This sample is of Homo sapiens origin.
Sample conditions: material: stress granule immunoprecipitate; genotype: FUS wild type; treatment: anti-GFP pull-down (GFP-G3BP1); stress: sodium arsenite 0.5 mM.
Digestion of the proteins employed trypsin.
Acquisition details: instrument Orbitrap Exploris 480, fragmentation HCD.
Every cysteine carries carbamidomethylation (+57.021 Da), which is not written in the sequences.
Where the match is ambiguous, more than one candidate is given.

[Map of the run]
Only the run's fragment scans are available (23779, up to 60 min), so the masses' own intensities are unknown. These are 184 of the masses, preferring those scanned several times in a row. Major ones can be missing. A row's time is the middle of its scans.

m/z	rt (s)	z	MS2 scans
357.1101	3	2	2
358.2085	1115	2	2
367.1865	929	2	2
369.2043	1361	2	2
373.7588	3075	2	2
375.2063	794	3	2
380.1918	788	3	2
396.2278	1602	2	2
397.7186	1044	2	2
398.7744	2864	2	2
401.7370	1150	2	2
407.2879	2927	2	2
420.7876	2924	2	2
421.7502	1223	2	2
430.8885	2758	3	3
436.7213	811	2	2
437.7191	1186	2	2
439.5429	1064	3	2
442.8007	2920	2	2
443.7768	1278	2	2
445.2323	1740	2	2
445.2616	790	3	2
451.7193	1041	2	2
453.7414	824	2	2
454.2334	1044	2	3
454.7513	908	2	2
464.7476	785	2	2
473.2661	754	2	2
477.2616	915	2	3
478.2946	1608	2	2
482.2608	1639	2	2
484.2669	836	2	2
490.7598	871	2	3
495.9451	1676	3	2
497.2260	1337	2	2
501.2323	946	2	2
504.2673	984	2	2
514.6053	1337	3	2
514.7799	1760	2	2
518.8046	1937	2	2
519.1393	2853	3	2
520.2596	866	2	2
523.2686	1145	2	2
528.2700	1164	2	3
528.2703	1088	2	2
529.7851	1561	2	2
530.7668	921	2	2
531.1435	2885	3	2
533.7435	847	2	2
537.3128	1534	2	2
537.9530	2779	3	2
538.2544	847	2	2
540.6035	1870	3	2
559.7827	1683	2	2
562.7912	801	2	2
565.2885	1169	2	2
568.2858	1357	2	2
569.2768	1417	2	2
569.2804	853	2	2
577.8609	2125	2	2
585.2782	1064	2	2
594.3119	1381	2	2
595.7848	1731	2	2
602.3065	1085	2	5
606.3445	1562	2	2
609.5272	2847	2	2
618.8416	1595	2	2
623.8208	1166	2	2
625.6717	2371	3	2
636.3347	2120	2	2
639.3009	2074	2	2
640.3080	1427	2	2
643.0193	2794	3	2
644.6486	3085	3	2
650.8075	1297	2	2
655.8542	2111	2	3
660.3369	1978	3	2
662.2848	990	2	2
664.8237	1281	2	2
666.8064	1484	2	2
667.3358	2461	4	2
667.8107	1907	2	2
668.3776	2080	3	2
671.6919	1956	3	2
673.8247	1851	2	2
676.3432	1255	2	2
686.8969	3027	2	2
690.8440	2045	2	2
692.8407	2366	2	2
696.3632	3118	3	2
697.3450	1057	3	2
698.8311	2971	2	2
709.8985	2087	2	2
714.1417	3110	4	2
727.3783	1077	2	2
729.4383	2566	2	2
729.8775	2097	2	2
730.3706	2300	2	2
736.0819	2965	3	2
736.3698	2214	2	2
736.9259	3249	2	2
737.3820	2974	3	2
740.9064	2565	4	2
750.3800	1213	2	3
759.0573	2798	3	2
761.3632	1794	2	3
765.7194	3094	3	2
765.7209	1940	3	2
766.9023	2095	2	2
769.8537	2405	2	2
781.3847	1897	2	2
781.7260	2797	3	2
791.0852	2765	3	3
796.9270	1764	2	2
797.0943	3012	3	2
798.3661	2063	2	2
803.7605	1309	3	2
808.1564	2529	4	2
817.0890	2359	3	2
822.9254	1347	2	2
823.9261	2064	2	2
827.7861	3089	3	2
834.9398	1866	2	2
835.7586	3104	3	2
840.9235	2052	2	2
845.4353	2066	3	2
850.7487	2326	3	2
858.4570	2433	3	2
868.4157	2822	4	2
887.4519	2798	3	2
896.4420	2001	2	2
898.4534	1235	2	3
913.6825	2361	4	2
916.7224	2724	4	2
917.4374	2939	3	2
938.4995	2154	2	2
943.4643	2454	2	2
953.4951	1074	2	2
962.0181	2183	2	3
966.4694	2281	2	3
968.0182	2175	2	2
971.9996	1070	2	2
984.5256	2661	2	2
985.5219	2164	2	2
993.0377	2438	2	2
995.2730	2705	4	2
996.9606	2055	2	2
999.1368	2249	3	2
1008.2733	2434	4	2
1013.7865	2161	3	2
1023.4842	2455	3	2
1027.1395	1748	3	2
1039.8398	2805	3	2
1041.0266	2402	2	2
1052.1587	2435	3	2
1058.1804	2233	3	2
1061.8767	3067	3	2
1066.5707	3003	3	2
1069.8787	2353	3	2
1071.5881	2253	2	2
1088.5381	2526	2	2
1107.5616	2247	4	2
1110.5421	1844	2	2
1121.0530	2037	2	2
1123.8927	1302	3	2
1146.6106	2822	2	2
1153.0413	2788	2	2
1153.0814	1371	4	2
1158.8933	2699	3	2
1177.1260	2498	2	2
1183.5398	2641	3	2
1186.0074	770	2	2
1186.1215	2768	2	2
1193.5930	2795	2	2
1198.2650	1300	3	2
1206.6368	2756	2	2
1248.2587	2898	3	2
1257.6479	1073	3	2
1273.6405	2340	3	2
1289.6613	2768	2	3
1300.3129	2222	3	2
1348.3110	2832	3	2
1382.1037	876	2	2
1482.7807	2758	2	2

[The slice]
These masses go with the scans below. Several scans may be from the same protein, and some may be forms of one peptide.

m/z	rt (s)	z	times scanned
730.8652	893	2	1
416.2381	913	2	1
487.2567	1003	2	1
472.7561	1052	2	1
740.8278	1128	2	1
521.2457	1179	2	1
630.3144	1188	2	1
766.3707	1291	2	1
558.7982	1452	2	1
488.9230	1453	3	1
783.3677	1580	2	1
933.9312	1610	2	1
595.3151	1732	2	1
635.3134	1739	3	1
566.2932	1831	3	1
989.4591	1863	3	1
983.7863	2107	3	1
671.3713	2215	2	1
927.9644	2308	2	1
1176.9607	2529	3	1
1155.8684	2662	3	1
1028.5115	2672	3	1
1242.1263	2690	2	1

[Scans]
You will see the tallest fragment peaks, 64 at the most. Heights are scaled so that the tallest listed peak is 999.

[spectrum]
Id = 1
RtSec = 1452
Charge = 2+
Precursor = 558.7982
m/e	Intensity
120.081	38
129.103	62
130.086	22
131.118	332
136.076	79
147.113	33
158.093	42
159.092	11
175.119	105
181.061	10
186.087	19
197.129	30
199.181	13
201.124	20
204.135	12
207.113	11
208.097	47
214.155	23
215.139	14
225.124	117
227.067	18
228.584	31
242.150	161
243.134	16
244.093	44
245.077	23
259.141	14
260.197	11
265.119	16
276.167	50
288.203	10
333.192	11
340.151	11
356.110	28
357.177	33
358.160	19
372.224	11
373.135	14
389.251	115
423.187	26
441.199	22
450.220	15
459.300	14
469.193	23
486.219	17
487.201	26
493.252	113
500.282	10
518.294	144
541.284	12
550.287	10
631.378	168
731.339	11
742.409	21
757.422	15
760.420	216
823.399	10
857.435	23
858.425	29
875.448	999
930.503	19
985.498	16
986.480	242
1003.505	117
Likeliest peptide: LQDELELTR, very strong
Ion assignments:
  158.093 y1-NH3
  175.119 y1
  197.129 internal LT-H2O
  214.155 a2
  215.139 internal LT
  225.124 b2-NH3
  227.067 internal DE-H2O
  242.150 b2
  243.134 internal EL
  244.093 internal QD
  245.077 internal DE
  259.141 y2-NH3
  276.167 y2
  340.151 b3-NH3
  357.177 b3
  358.160 internal DEL
  372.224 y3-NH3
  373.135 internal QDE
  389.251 y3
  469.193 b4-NH3
  486.219 b4
  487.201 internal DELE
  493.252 y8-H2O^2
  500.282 y4-H2O
  518.294 y4
  550.287 precursor-NH3^2
  631.378 y5
  742.409 y6-H2O
  760.420 y6
  857.435 y7-H2O
  858.425 y7-NH3
  875.448 y7
  985.498 y8-H2O
  986.480 y8-NH3
  1003.505 y8

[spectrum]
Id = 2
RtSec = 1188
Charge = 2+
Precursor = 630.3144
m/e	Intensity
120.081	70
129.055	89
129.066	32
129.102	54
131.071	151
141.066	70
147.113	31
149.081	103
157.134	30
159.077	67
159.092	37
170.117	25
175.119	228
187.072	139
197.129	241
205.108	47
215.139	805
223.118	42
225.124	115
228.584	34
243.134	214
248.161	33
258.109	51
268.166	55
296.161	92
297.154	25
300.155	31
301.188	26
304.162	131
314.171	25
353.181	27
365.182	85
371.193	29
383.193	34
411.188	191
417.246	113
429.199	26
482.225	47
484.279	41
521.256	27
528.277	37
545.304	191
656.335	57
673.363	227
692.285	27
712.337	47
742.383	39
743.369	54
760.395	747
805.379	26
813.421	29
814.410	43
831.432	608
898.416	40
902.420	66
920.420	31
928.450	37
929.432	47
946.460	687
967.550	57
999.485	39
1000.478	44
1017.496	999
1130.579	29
Likeliest peptide: ELADASQQLER, very strong
Ion assignments:
  141.066 internal AS-H2O
  159.077 internal AS
  175.119 y1
  187.072 internal AD
  215.139 a2
  225.124 b2-H2O
  243.134 b2
  258.109 internal ADA
  296.161 b3-H2O
  300.155 internal LAD
  304.162 y2
  314.171 b3
  353.181 internal QLE-H2O
  371.193 internal QLE
  411.188 b4-H2O
  417.246 y3
  429.199 b4
  482.225 b5-H2O
  528.277 y4-NH3
  545.304 y4
  656.335 y5-NH3
  673.363 y5
  742.383 y6-H2O
  743.369 y6-NH3
  760.395 y6
  813.421 y7-H2O
  814.410 y7-NH3
  831.432 y7
  928.450 y8-H2O
  929.432 y8-NH3
  946.460 y8
  999.485 y9-H2O
  1000.478 y9-NH3
  1017.496 y9
  1130.579 y10

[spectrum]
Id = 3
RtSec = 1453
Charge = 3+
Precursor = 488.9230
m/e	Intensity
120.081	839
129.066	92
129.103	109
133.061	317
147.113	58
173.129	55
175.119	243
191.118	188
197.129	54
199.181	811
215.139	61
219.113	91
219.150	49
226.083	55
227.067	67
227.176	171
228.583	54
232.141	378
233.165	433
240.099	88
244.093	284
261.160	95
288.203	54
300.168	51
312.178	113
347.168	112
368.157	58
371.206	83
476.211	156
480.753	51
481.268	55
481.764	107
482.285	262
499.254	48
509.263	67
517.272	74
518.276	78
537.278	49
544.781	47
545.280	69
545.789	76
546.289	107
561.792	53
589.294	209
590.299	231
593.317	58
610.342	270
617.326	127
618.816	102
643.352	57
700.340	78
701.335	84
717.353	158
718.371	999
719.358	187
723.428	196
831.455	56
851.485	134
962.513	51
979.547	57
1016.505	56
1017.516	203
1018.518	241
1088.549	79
Likeliest peptide: DQLEQQLQGLHR, very strong
Ion assignments:
  175.119 y1
  226.083 b2-H2O
  227.067 b2-NH3
  244.093 b2
  312.178 y2
  481.764 y8-NH3^2
  482.285 y4
  499.254 internal QLEQ
  545.789 y9-H2O^2
  546.289 y9-NH3^2
  593.317 y5-NH3
  610.342 y5
  723.428 y6
  851.485 y7
  962.513 y8-NH3
  979.547 y8

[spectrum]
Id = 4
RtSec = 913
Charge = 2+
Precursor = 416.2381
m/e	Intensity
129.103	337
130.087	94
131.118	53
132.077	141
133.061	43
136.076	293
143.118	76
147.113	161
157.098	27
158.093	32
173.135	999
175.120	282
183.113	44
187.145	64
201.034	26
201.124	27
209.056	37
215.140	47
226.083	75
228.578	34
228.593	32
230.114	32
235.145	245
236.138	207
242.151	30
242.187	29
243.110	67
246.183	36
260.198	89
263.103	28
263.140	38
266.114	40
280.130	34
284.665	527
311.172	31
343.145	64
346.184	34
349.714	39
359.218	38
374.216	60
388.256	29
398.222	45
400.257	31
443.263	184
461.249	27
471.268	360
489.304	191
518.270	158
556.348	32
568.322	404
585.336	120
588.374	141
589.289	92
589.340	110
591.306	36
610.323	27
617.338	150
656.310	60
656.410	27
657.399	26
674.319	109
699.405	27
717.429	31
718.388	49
Likeliest peptide: LTVGAQSR, strong
Ion assignments:
  158.093 y1-NH3
  175.120 y1
  187.145 a2
  215.140 b2
  461.249 y4
  518.270 y5
  617.338 y6
  718.388 y7

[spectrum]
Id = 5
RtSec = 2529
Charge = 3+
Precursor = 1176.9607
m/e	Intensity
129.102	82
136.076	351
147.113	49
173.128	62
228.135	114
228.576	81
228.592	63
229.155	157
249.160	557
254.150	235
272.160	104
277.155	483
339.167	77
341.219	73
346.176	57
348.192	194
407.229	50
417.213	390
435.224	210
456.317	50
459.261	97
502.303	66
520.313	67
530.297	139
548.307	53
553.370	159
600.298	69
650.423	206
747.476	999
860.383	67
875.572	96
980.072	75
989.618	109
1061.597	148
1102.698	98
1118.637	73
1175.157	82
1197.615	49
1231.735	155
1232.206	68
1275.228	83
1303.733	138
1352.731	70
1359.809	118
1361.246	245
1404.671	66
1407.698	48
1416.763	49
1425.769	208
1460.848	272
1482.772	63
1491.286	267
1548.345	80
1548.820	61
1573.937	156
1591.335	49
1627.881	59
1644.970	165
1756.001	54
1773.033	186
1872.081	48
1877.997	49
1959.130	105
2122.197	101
Likeliest peptide: YIASIMEN[+0.9840]GSLNIYSVQALTQEINKPPPPLVK, very strong
Ion assignments:
  129.102 y1-H2O
  136.076 imm. Y
  147.113 y1
  228.135 internal LN
  229.155 y2-NH3
  249.160 a2
  254.150 internal IAS-H2O
  272.160 internal IAS
  277.155 b2
  341.219 internal LNI
  348.192 b3
  407.229 a4
  417.213 b4-H2O
  435.224 b4
  456.317 y4
  502.303 internal PPPPL
  520.313 a5
  530.297 b5-H2O
  548.307 b5
  553.370 y5
  650.423 y6
  747.476 y7
  875.572 y8
  980.072 y18^2
  989.618 y9
  1061.597 y19^2
  1102.698 y10
  1175.157 y21^2
  1231.735 y11
  1275.228 y23^2
  1303.733 y24^2
  1352.731 y25-NH3^2
  1359.809 y12
  1361.246 y25^2
  1407.698 b13
  1416.763 y26-H2O^2
  1425.769 y26^2
  1460.848 y13
  1482.772 y27-NH3^2
  1491.286 y27^2
  1573.937 y14
  1591.335 y29^2
  1644.970 y15
  1756.001 y16-NH3
  1773.033 y16
  1872.081 y17
  1959.130 y18
  2122.197 y19

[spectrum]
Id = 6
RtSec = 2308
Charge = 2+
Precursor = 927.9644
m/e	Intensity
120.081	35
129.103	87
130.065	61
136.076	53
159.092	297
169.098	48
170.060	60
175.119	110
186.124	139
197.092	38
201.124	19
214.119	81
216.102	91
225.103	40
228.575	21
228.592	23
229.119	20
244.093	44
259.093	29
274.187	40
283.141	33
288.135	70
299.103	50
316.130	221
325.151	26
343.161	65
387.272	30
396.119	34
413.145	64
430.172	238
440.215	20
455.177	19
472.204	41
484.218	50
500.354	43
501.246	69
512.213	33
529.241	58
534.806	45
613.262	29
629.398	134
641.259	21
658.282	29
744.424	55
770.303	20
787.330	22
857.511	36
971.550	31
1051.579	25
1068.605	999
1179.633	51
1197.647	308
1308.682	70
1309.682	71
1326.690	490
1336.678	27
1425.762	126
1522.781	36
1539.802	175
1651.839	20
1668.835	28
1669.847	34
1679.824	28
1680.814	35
Likeliest peptide: WENVEEPNLDELLVR, very strong
Ion assignments:
  159.092 imm. W
  175.119 y1
  186.124 internal NV-CO
  201.124 internal VE-CO
  214.119 internal NV
  229.119 internal VE
  244.093 internal EN
  259.093 internal EE
  274.187 y2
  288.135 a2
  316.130 b2
  325.151 internal ENV-H2O
  343.161 internal ENV
  387.272 y3
  413.145 b3-NH3
  430.172 b3
  440.215 internal PNLD
  472.204 internal ENVE
  500.354 y4
  501.246 a4
  512.213 b4-NH3
  529.241 b4
  534.806 y9^2
  629.398 y5
  641.259 b5-NH3
  658.282 b5
  744.424 y6
  770.303 b6-NH3
  787.330 b6
  857.511 y7
  971.550 y8
  1051.579 y9-NH3
  1068.605 y9
  1179.633 y10-H2O
  1197.647 y10
  1308.682 y11-H2O
  1309.682 y11-H2O 13C
  1326.690 y11
  1425.762 y12
  1522.781 y13-NH3
  1539.802 y13
  1668.835 y14
  1669.847 y14 13C
  1680.814 b14

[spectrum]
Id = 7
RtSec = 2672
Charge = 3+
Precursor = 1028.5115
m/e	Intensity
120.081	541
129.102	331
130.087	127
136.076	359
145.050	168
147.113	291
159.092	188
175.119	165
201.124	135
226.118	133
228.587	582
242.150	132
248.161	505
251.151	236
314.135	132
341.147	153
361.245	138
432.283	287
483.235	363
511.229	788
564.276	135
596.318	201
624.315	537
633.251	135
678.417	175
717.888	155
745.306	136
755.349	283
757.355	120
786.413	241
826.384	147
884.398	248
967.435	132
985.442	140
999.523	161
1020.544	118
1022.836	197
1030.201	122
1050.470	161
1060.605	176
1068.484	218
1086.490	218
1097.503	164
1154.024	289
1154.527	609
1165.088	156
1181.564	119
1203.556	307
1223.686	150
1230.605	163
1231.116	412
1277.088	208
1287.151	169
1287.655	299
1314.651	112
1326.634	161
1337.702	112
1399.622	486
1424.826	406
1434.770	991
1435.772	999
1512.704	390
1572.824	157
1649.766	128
Likeliest peptide: [-17.0265]-QVYHLMETTPTDIHPDSMLNVFVALTK, very strong
Ion assignments:
  120.081 imm. F
  129.102 y1-H2O
  130.087 y1-NH3
  136.076 imm. Y
  147.113 y1
  248.161 y2
  251.151 internal HL
  314.135 internal PTD
  361.245 y3
  432.283 y4
  483.235 a4
  511.229 b4
  564.276 internal PTDIH
  596.318 a5
  624.315 b5
  678.417 y6
  717.888 y13^2
  755.349 b6
  786.413 y14^2
  884.398 b7
  967.435 b8-H2O
  985.442 b8
  999.523 y18^2
  1022.836 precursor-NH3^3
  1068.484 b9-H2O
  1086.490 b9
  1154.024 b20^2
  1154.527 b20^2 13C
  1165.088 y21^2
  1203.556 b21^2
  1230.605 y22^2
  1231.116 y22^2 13C
  1277.088 b22^2
  1287.151 y23^2
  1287.655 y23^2 13C
  1326.634 b23^2
  1337.702 y12
  1399.622 b12
  1434.770 y13
  1435.772 y13 13C
  1512.704 b13
  1649.766 b14

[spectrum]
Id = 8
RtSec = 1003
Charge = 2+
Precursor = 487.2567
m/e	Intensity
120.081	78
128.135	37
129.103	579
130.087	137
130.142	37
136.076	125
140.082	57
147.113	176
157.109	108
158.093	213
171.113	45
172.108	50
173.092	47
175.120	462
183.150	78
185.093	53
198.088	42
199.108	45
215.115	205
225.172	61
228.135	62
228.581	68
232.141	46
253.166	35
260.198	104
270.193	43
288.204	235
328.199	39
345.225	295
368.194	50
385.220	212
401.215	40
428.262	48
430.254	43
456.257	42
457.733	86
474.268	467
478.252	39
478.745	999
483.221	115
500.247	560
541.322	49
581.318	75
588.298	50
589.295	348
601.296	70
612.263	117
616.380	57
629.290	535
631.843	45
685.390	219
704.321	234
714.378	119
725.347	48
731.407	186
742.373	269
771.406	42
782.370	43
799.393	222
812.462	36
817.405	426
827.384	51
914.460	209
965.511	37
Likeliest peptide: RLDDEIGR, very strong
Ion assignments:
  157.109 y1-H2O
  158.093 y1-NH3
  171.113 internal IG
  175.120 y1
  215.115 y2-NH3
  232.141 y2
  253.166 b2-NH3
  270.193 b2
  328.199 y3-NH3
  345.225 y3
  368.194 b3-NH3
  385.220 b3
  456.257 y4-H2O
  474.268 y4
  478.252 precursor-H2O^2
  478.745 precursor-NH3^2
  483.221 b4-NH3
  500.247 b4
  589.295 y5
  601.296 a5
  612.263 b5-NH3
  629.290 b5
  704.321 y6
  714.378 a6
  725.347 b6-NH3
  742.373 b6
  771.406 a7
  782.370 b7-NH3
  799.393 b7
  817.405 y7

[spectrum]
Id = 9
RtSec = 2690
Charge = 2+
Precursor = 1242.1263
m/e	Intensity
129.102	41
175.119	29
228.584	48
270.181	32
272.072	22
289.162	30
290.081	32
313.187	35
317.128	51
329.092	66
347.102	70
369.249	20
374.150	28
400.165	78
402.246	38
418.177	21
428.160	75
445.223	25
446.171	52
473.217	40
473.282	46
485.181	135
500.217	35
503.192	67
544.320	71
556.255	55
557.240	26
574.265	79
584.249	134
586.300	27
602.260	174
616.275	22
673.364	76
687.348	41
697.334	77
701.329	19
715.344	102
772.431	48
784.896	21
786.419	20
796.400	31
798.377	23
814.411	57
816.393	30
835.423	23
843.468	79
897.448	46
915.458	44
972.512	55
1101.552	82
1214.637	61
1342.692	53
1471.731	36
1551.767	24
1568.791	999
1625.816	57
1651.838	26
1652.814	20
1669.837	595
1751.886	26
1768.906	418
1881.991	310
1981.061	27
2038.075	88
Likeliest peptide: ECGVGVIVTPEQIEEAVEAAINR, very strong
Ion assignments:
  175.119 y1
  270.181 internal GVI
  272.072 b2-H2O
  289.162 y2
  290.081 b2
  313.187 internal GVGV
  317.128 internal CGV
  329.092 b3-H2O
  347.102 b3
  369.249 internal VGVI
  374.150 internal CGVG
  402.246 y3
  418.177 a4
  428.160 b4-H2O
  446.171 b4
  473.282 y4
  485.181 b5-H2O
  503.192 b5
  544.320 y5
  574.265 a6
  584.249 b6-H2O
  602.260 b6
  673.364 y6
  687.348 a7
  697.334 b7-H2O
  715.344 b7
  772.431 y7
  784.896 y14^2
  786.419 a8
  796.400 b8-H2O
  814.411 b8
  835.423 y15^2
  843.468 y8
  897.448 b9-H2O
  915.458 b9
  972.512 y9
  1101.552 y10
  1214.637 y11
  1342.692 y12
  1471.731 y13
  1551.767 y14-NH3
  1568.791 y14
  1651.838 y15-H2O
  1652.814 y15-NH3
  1669.837 y15
  1751.886 y16-NH3
  1768.906 y16
  1881.991 y17
  1981.061 y18
  2038.075 y19

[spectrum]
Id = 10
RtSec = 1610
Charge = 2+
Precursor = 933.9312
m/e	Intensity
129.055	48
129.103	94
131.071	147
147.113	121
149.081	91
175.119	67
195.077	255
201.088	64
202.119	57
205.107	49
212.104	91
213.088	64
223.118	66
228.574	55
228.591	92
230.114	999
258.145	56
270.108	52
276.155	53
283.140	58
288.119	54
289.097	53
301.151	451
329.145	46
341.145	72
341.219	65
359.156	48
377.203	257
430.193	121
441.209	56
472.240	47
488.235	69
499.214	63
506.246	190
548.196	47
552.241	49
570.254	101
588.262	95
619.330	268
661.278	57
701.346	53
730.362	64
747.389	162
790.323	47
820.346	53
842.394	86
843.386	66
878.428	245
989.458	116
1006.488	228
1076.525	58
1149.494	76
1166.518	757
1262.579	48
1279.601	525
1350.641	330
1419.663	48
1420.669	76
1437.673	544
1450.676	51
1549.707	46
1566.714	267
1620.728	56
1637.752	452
Likeliest peptide: TQAESALCQMQLETEK, very strong
Ion assignments:
  129.103 y1-H2O
  147.113 y1
  201.088 internal AE
  202.119 a2
  212.104 b2-H2O
  213.088 b2-NH3
  230.114 b2
  258.145 y2-H2O
  270.108 internal AES-H2O
  276.155 y2
  283.140 b3-H2O
  288.119 internal AES
  289.097 internal CQ
  301.151 b3
  329.145 internal QAE
  359.156 internal AESA
  377.203 y3
  430.193 b4
  472.240 internal QLET
  488.235 y4-H2O
  499.214 b5-H2O
  506.246 y4
  548.196 internal CQMQ
  570.254 b6-H2O
  588.262 b6
  619.330 y5
  701.346 b7
  730.362 y6-NH3
  747.389 y6
  878.428 y7
  989.458 y8-NH3
  1006.488 y8
  1149.494 y9-NH3
  1166.518 y9
  1262.579 y10-NH3
  1279.601 y10
  1350.641 y11
  1419.663 y12-H2O
  1420.669 y12-H2O 13C
  1437.673 y12
  1566.714 y13
  1620.728 y14-NH3
  1637.752 y14

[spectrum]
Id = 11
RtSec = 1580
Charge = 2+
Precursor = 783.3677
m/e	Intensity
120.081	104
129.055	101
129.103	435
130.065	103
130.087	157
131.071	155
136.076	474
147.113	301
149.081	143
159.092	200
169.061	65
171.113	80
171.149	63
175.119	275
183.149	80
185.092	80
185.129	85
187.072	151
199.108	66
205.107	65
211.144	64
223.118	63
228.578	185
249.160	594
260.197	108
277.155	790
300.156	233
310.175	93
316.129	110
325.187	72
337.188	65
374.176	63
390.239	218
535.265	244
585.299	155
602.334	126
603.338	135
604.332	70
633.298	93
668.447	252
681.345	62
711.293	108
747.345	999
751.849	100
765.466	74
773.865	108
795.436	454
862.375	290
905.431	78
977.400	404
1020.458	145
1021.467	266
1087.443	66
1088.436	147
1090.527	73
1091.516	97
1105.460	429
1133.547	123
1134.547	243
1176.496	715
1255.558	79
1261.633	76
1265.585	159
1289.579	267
Likeliest peptide: LYLAQDDPDSCLR, very strong
Ion assignments:
  136.076 imm. Y
  175.119 y1
  185.129 internal LA
  249.160 a2
  277.155 b2
  374.176 y6^2
  390.239 b3
  535.265 y4
  747.345 y6
  862.375 y7
  977.400 y8
  1087.443 y9-H2O
  1088.436 y9-NH3
  1105.460 y9
  1176.496 y10
  1289.579 y11

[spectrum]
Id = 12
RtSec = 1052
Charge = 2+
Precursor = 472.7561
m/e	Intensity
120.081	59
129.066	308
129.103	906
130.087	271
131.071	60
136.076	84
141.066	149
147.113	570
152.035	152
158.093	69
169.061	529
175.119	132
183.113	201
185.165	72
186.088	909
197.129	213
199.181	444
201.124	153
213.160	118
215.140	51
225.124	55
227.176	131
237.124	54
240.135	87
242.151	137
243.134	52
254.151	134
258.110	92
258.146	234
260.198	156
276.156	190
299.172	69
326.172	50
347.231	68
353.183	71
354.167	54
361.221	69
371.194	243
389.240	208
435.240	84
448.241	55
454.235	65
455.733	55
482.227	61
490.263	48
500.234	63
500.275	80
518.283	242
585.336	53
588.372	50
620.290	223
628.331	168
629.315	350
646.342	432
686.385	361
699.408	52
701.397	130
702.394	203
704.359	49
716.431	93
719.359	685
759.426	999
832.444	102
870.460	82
Likeliest peptide: GQIQELEK, very strong
Ion assignments:
  129.103 y1-H2O
  130.087 y1-NH3
  147.113 y1
  158.093 a2
  169.061 b2-NH3
  186.088 b2
  215.140 internal EL-CO
  225.124 internal EL-H2O
  242.151 internal QI
  243.134 internal EL
  258.110 internal QE
  258.146 y2-H2O
  276.156 y2
  299.172 b3
  353.183 internal IQE-H2O
  371.194 internal IQE
  389.240 y3
  435.240 y7-H2O^2
  500.234 internal QELE
  500.275 y4-H2O
  518.283 y4
  628.331 y5-H2O
  629.315 y5-NH3
  646.342 y5
  759.426 y6
  870.460 y7-NH3
Looks chimeric with: IIVGDATEK (2+), giving b2 227.176, y4 448.241, y6 620.290, y7 719.359, y8 832.444

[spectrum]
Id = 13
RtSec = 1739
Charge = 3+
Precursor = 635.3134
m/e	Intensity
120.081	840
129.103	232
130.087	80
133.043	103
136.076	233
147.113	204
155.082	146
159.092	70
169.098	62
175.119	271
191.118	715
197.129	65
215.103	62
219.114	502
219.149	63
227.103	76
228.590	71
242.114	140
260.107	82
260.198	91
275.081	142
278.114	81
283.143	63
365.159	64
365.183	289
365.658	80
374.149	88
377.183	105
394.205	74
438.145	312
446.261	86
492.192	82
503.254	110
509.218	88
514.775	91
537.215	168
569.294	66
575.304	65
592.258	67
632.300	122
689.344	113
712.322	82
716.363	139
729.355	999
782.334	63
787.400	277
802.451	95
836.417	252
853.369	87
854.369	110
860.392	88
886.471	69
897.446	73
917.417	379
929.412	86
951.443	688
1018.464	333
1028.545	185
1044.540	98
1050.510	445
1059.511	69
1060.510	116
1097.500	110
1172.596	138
Likeliest peptide: DKEPVFAVTGMPENVDR, very strong
Ion assignments:
  120.081 imm. F
  175.119 y1
  227.103 b2-NH3
  365.183 y6^2
  394.205 b7^2
  503.254 y4
  569.294 b5
  632.300 y5
  712.322 y6-NH3
  716.363 b6
  729.355 y6
  787.400 b7
  860.392 y7
  886.471 b8
  917.417 y8
  1018.464 y9
  1044.540 b10

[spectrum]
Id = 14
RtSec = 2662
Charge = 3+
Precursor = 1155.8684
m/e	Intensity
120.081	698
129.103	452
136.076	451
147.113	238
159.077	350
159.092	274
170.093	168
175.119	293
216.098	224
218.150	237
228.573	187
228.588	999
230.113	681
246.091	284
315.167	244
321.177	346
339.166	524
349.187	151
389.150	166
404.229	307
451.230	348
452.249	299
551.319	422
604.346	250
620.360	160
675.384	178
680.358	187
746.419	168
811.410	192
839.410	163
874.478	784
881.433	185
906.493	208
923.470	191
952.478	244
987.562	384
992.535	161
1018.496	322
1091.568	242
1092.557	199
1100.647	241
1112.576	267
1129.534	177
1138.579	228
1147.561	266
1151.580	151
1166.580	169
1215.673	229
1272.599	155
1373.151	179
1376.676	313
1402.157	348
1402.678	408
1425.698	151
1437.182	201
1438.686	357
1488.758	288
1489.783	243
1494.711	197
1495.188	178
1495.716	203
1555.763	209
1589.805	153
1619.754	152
Likeliest peptide: TGAFTDAGPDSDFHAN[+0.9840]GTDVCLDLLGAAASLWAK, moderate
Ion assignments:
  120.081 imm. F
  129.103 y1-H2O
  147.113 y1
  159.077 b2
  159.092 imm. W
  218.150 y2
  230.113 b3
  389.150 internal CLD
  404.229 y3
  604.346 y5
  675.384 y6
  746.419 y7
  874.478 y9
  987.562 y10
  1100.647 y11
  1215.673 y12
  1373.151 y26^2
  1437.182 y28^2

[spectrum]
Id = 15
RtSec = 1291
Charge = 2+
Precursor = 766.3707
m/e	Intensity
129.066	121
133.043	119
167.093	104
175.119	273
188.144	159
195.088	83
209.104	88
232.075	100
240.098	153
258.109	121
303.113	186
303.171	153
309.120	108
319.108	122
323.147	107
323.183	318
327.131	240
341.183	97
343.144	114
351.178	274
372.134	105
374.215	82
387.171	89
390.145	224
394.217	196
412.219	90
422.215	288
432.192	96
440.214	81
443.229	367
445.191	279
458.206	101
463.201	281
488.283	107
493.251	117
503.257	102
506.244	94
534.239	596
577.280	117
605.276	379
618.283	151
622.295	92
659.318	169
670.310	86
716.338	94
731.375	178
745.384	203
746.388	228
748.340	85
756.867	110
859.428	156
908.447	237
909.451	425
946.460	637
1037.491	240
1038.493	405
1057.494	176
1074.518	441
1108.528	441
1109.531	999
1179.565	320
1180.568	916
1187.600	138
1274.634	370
Likeliest peptide: EQSLQSQLDEAQR, very strong
Ion assignments:
  175.119 y1
  240.098 b2-H2O
  258.109 b2
  327.131 b3-H2O
  374.215 y3
  440.214 b4-H2O
  503.257 y4
  618.283 y5
  731.375 y6
  859.428 y7
  946.460 y8
  1057.494 y9-NH3
  1074.518 y9
  1187.600 y10
  1274.634 y11
Looks chimeric with: VGGHAAEYGAEALER (2+), giving b4 351.178, b5 422.215, y4 488.283, b6 493.251, b7 622.295, y7 745.384, y8 908.447, y9 1037.491, y10 1108.528, y11 1179.565

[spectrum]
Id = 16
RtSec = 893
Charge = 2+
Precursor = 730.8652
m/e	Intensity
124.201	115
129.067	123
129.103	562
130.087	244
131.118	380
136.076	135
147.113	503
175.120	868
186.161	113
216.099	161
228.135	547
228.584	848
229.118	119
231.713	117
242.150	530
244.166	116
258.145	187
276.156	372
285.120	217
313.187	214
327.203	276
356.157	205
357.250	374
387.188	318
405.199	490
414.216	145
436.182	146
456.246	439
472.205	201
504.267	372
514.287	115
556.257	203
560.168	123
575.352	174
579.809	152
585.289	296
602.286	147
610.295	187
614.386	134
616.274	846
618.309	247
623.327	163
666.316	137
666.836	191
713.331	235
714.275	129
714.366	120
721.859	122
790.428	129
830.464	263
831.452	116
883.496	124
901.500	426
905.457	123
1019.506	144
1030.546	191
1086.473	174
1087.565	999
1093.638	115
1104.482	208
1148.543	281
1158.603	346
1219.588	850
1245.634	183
Likeliest peptide: GASSAGEASEKEPLK, very strong
Ion assignments:
  129.067 b2
  129.103 y1-H2O
  130.087 y1-NH3
  147.113 y1
  216.099 b3
  285.120 b4-H2O
  356.157 b5-H2O
  357.250 y3
  387.188 internal EKE
  579.809 y11^2
  614.386 y5
  623.327 y12^2
  666.836 y13^2
  721.859 precursor-H2O^2
  830.464 y7
  883.496 y8-H2O
  901.500 y8
  1030.546 y9
  1086.473 b12-H2O
  1087.565 y10
  1104.482 b12
  1158.603 y11
  1245.634 y12

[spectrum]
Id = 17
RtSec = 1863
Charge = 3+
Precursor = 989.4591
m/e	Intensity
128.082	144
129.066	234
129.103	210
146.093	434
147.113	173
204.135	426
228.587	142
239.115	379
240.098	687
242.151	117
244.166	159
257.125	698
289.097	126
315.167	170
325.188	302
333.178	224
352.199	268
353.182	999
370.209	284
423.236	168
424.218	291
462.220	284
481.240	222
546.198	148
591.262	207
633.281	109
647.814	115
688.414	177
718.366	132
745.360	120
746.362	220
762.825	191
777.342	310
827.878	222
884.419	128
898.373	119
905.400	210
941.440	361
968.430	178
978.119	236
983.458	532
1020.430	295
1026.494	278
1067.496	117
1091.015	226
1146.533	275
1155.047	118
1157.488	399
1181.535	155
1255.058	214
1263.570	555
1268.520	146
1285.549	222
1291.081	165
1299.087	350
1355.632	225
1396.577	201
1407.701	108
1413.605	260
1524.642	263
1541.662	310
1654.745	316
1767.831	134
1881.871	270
Likeliest peptide: QQLAGCQEAVNLLQQQHDQWEEEGK, very strong
Ion assignments:
  129.066 internal AG
  129.103 y1-H2O
  147.113 y1
  204.135 y2
  239.115 b2-H2O
  240.098 b2-NH3
  242.151 internal QL
  257.125 b2
  289.097 internal CQ
  315.167 y3-H2O
  333.178 y3
  352.199 b3-H2O
  353.182 b3-NH3
  370.209 b3
  423.236 b4-H2O
  424.218 b4-NH3
  462.220 y4
  481.240 b5-NH3
  591.262 y5
  762.825 y12-NH3^2
  777.342 y6
  827.878 y13^2
  884.419 y14^2
  898.373 b8-NH3
  905.400 y7
  941.440 y15^2
  968.430 b9-H2O
  983.458 precursor-H2O^3
  1020.430 y8
  1026.494 y17^2
  1067.496 b10-H2O
  1091.015 y18^2
  1146.533 y19-NH3^2
  1155.047 y19^2
  1157.488 y9
  1181.535 b11-H2O
  1255.058 y21-NH3^2
  1263.570 y21^2
  1268.520 y10-NH3
  1285.549 y10
  1299.087 y22^2
  1355.632 y23^2
  1396.577 y11-NH3
  1407.701 b13-H2O
  1413.605 y11
  1524.642 y12-NH3
  1541.662 y12
  1654.745 y13
  1767.831 y14
  1881.871 y15

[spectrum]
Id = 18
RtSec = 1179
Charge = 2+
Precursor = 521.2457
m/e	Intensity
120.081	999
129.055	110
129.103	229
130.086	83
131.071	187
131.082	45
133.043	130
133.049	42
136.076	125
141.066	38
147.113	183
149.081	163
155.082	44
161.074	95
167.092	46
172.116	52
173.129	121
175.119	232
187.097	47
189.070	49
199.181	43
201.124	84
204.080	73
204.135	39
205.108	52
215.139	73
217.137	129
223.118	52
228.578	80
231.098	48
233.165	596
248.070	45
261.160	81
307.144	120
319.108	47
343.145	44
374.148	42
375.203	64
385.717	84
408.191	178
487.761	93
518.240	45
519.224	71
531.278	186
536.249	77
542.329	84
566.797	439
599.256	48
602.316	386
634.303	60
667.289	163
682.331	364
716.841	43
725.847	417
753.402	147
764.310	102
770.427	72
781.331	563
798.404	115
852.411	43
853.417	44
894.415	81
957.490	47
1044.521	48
Likeliest peptide: FINMQTCK, very strong
Ion assignments:
  120.081 imm. F
  129.103 y1-H2O
  130.086 y1-NH3
  133.043 imm. C(cam)
  147.113 y1
  233.165 a2
  261.160 b2
  307.144 y2
  374.148 internal NMQ
  375.203 b3
  408.191 y3
  518.240 y4-H2O
  519.224 y4-NH3
  536.249 y4
  634.303 b5
  667.289 y5
  764.310 y6-NH3
  781.331 y6
  894.415 y7

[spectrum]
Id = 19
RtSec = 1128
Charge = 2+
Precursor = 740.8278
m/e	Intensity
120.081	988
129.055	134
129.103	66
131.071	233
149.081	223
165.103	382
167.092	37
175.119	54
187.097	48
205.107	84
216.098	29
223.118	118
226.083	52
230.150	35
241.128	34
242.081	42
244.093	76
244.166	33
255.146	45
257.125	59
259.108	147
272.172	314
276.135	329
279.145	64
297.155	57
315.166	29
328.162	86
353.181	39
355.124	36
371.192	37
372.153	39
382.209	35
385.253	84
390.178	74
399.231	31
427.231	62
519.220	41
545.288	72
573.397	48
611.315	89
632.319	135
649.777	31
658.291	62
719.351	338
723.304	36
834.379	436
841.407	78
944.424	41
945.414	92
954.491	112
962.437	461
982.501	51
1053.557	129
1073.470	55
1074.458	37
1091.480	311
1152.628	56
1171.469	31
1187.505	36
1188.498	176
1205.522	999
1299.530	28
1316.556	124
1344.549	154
Likeliest peptide: FQNEQDSSCLPR, very strong
Ion assignments:
  120.081 imm. F
  175.119 y1
  216.098 internal NE-CO
  226.083 internal NE-H2O
  244.093 internal NE
  255.146 y2-NH3
  259.108 b2-NH3
  272.172 y2
  276.135 b2
  372.153 internal QNE
  385.253 y3
  390.178 b3
  519.220 b4
  545.288 y4
  632.319 y5
  658.291 y11-H2O^2
  719.351 y6
  834.379 y7
  944.424 y8-H2O
  945.414 y8-NH3
  962.437 y8
  1073.470 y9-H2O
  1074.458 y9-NH3
  1091.480 y9
  1187.505 y10-H2O
  1188.498 y10-NH3
  1205.522 y10
  1316.556 y11-NH3

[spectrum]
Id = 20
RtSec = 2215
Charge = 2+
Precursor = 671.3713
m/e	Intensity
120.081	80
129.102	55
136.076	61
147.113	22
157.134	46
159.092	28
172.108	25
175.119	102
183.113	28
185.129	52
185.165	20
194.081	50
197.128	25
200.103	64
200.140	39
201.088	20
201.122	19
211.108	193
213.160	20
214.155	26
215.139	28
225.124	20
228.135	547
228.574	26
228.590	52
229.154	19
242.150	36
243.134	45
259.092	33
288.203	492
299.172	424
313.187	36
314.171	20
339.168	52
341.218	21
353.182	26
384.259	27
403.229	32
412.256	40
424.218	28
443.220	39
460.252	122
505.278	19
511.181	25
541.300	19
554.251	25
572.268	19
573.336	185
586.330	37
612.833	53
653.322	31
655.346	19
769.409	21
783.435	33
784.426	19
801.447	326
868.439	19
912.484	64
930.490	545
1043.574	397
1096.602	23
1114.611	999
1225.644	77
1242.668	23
Likeliest peptide: VQALEEVLGDLR, very strong
Ion assignments:
  157.134 internal AL-CO
  172.108 internal QA-CO
  175.119 y1
  185.129 internal AL
  185.165 internal VL-CO
  200.103 internal QA
  200.140 a2
  211.108 b2-NH3
  213.160 internal VL
  215.139 internal LE-CO
  225.124 internal LE-H2O
  228.135 b2
  243.134 internal LE
  259.092 internal EE
  288.203 y2
  299.172 b3
  313.187 internal QAL
  314.171 internal ALE
  384.259 a4
  403.229 y3
  412.256 b4
  460.252 y4
  541.300 b5
  573.336 y5
  612.833 y11-H2O^2
  653.322 b6-NH3
  769.409 b7
  783.435 y7-H2O
  784.426 y7-NH3
  801.447 y7
  912.484 y8-H2O
  930.490 y8
  1043.574 y9
  1096.602 y10-H2O
  1114.611 y10
  1225.644 y11-NH3
  1242.668 y11

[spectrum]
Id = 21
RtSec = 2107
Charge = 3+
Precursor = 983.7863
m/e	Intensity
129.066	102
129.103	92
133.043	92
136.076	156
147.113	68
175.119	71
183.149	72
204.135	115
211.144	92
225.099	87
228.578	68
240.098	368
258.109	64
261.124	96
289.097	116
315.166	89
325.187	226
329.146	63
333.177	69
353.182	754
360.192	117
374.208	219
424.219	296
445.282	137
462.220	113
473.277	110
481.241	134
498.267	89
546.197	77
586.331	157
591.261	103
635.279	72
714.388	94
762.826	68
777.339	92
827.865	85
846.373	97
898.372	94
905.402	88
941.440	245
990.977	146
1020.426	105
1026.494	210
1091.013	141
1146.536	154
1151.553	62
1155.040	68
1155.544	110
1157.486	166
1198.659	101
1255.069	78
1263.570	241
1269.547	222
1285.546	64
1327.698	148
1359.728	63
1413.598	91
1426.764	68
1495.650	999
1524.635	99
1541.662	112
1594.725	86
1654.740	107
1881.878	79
Against scan 17, this peptide measures about 17.02 Da lighter. Recurring here: scan 17's y12, y13, y15, y15^2, y17^2, y18^2, y19^2 and y21^2. Moved by the same mass: that scan's b3 to 353.182.
Likeliest peptide: [-17.0265]-QQLAGCQEAVNLLQQQHDQWEEEGK, very strong
Ion assignments:
  129.066 internal AG
  129.103 y1-H2O
  133.043 imm. C(cam)
  147.113 y1
  204.135 y2
  240.098 b2
  258.109 internal QE
  289.097 internal CQ
  315.166 y3-H2O
  325.187 a3
  329.146 internal QEA
  333.177 y3
  353.182 b3
  424.219 b4
  462.220 y4
  481.241 b5
  498.267 internal LQQQ
  591.261 y5
  762.826 y12-NH3^2
  777.339 y6
  898.372 b8
  905.402 y7
  941.440 y15^2
  990.977 y16^2
  1020.426 y8
  1026.494 y17^2
  1091.013 y18^2
  1146.536 y19-NH3^2
  1155.040 y19^2
  1155.544 y19^2 13C
  1157.486 y9
  1263.570 y21^2
  1285.546 y10
  1413.598 y11
  1524.635 y12-NH3
  1541.662 y12
  1654.740 y13
  1881.878 y15
Looks chimeric with: LPYVPEPYYPESGWDR (2+), giving y1 175.119, b2 211.144, b3 374.208, b4 473.277, y7 846.373, y10 1269.547, y12 1495.650, y13 1594.725

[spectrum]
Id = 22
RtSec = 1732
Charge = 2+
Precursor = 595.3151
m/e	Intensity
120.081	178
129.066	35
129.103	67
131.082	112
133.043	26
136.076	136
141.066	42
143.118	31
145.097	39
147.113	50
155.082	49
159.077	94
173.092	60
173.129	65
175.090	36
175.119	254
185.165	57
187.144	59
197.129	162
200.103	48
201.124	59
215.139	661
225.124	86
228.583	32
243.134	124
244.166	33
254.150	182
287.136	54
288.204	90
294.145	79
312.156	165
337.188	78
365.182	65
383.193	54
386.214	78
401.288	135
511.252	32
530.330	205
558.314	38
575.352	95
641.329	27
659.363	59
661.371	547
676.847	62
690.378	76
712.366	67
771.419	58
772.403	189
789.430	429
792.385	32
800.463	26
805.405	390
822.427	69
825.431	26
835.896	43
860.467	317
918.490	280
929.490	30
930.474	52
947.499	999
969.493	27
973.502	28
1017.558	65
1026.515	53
Likeliest peptide: ELSAQMELLR, very strong
Ion assignments:
  131.082 internal SA-CO
  141.066 internal SA-H2O
  159.077 internal SA
  173.129 internal LS-CO
  175.119 y1
  200.103 internal AQ
  201.124 internal LS
  215.139 a2
  225.124 b2-H2O
  243.134 b2
  287.136 internal SAQ
  288.204 y2
  312.156 b3-H2O
  383.193 b4-H2O
  386.214 y6-H2O^2
  401.288 y3
  511.252 b5-H2O
  530.330 y4
  661.371 y5
  771.419 y6-H2O
  772.403 y6-NH3
  789.430 y6
  860.467 y7
  929.490 y8-H2O
  930.474 y8-NH3
  947.499 y8

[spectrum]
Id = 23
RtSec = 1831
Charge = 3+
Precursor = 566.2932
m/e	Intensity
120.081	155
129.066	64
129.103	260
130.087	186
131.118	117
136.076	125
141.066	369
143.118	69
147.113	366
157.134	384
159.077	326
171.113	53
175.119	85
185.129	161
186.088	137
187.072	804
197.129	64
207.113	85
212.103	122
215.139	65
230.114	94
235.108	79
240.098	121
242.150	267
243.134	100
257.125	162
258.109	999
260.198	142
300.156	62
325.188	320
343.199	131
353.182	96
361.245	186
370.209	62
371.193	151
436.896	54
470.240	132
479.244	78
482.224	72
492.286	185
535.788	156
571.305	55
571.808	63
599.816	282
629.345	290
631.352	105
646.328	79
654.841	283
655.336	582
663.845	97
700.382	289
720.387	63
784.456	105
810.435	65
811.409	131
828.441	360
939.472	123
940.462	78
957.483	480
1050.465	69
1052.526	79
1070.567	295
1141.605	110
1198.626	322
Likeliest peptide: ADALQGALEQAHMTLK, very strong
Ion assignments:
  129.066 internal GA
  129.103 y1-H2O
  130.087 y1-NH3
  147.113 y1
  157.134 internal AL-CO
  159.077 a2
  185.129 internal AL
  186.088 internal QG
  187.072 b2
  197.129 internal TL-H2O
  215.139 internal TL
  230.114 a3
  240.098 b3-H2O
  242.150 internal LQ
  243.134 internal LE
  257.125 internal QGA
  258.109 b3
  260.198 y2
  300.156 internal DAL
  343.199 a4
  353.182 b4-H2O
  361.245 y3
  370.209 internal ALQG
  371.193 b4
  470.240 y8-H2O^2
  479.244 y8^2
  482.224 b5-NH3
  492.286 y4
  535.788 y9^2
  571.305 y10^2
  571.808 y10^2 13C
  599.816 y11^2
  629.345 y5
  654.841 y12-H2O^2
  655.336 y12-NH3^2
  663.845 y12^2
  700.382 y6
  720.387 y13^2
  810.435 y7-H2O
  811.409 y7-NH3
  828.441 y7
  939.472 y8-H2O
  940.462 y8-NH3
  957.483 y8
  1070.567 y9
  1141.605 y10
  1198.626 y11

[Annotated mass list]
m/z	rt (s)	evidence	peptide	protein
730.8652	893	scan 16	GASSAGEASEKEPLK	ARVCF
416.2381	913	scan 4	LTVGAQSR	CEP250
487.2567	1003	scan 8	RLDDEIGR	TBC1D31
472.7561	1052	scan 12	GQIQELEK	CEP250
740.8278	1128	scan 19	FQNEQDSSCLPR	TBC1D31
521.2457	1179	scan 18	FINMQTCK	TBC1D31
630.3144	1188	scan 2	ELADASQQLER	CEP250
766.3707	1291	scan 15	EQSLQSQLDEAQR	CEP250
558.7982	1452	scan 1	LQDELELTR	CEP250
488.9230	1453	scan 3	DQLEQQLQGLHR	CEP250
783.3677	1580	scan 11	LYLAQDDPDSCLR	TTC21B
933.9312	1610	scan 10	TQAESALCQMQLETEK	CEP250
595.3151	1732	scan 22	ELSAQMELLR	CEP250
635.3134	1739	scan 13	DKEPVFAVTGMPENVDR	MEX3D
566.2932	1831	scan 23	ADALQGALEQAHMTLK	CEP250
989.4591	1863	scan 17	QQLAGCQEAVNLLQQQHDQWEEEGK	CEP250
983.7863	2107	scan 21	[-17.0265]-QQLAGCQEAVNLLQQQHDQWEEEGK	CEP250
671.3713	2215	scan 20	VQALEEVLGDLR	CEP250
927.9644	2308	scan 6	WENVEEPNLDELLVR	CEP250
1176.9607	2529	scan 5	YIASIMEN[+0.9840]GSLNIYSVQALTQEINKPPPPLVK	TBC1D31
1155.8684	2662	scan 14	TGAFTDAGPDSDFHAN[+0.9840]GTDVCLDLLGAAASLWAK (uncertain)	MEX3D, if the peptide is right
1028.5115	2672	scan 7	[-17.0265]-QVYHLMETTPTDIHPDSMLNVFVALTK	TBC1D31
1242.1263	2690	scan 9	ECGVGVIVTPEQIEEAVEAAINR	QARS1

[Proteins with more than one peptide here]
- Scans 1, 2, 3, 4, 6, 10, 12, 15, 17, 20, 21, 22 and 23: 12 peptides of Centrosome-associated protein CEP250 (CEP250, Q9BV73). These scans cover residues 88-102, 223-230, 407-431, 910-925, 940-950, 1098-1107, 1442-1449, 1753-1764, 1798-1810, 1840-1855, 1882-1893 and 2211-2219 of its 2442 residues.
- Scans 5, 7, 8, 18 and 19: 5 peptides of TBC1 domain family member 31 (TBC1D31, Q96DN5). These scans cover residues 290-297, 320-351, 645-671, 794-801 and 996-1007 of its 1066 residues.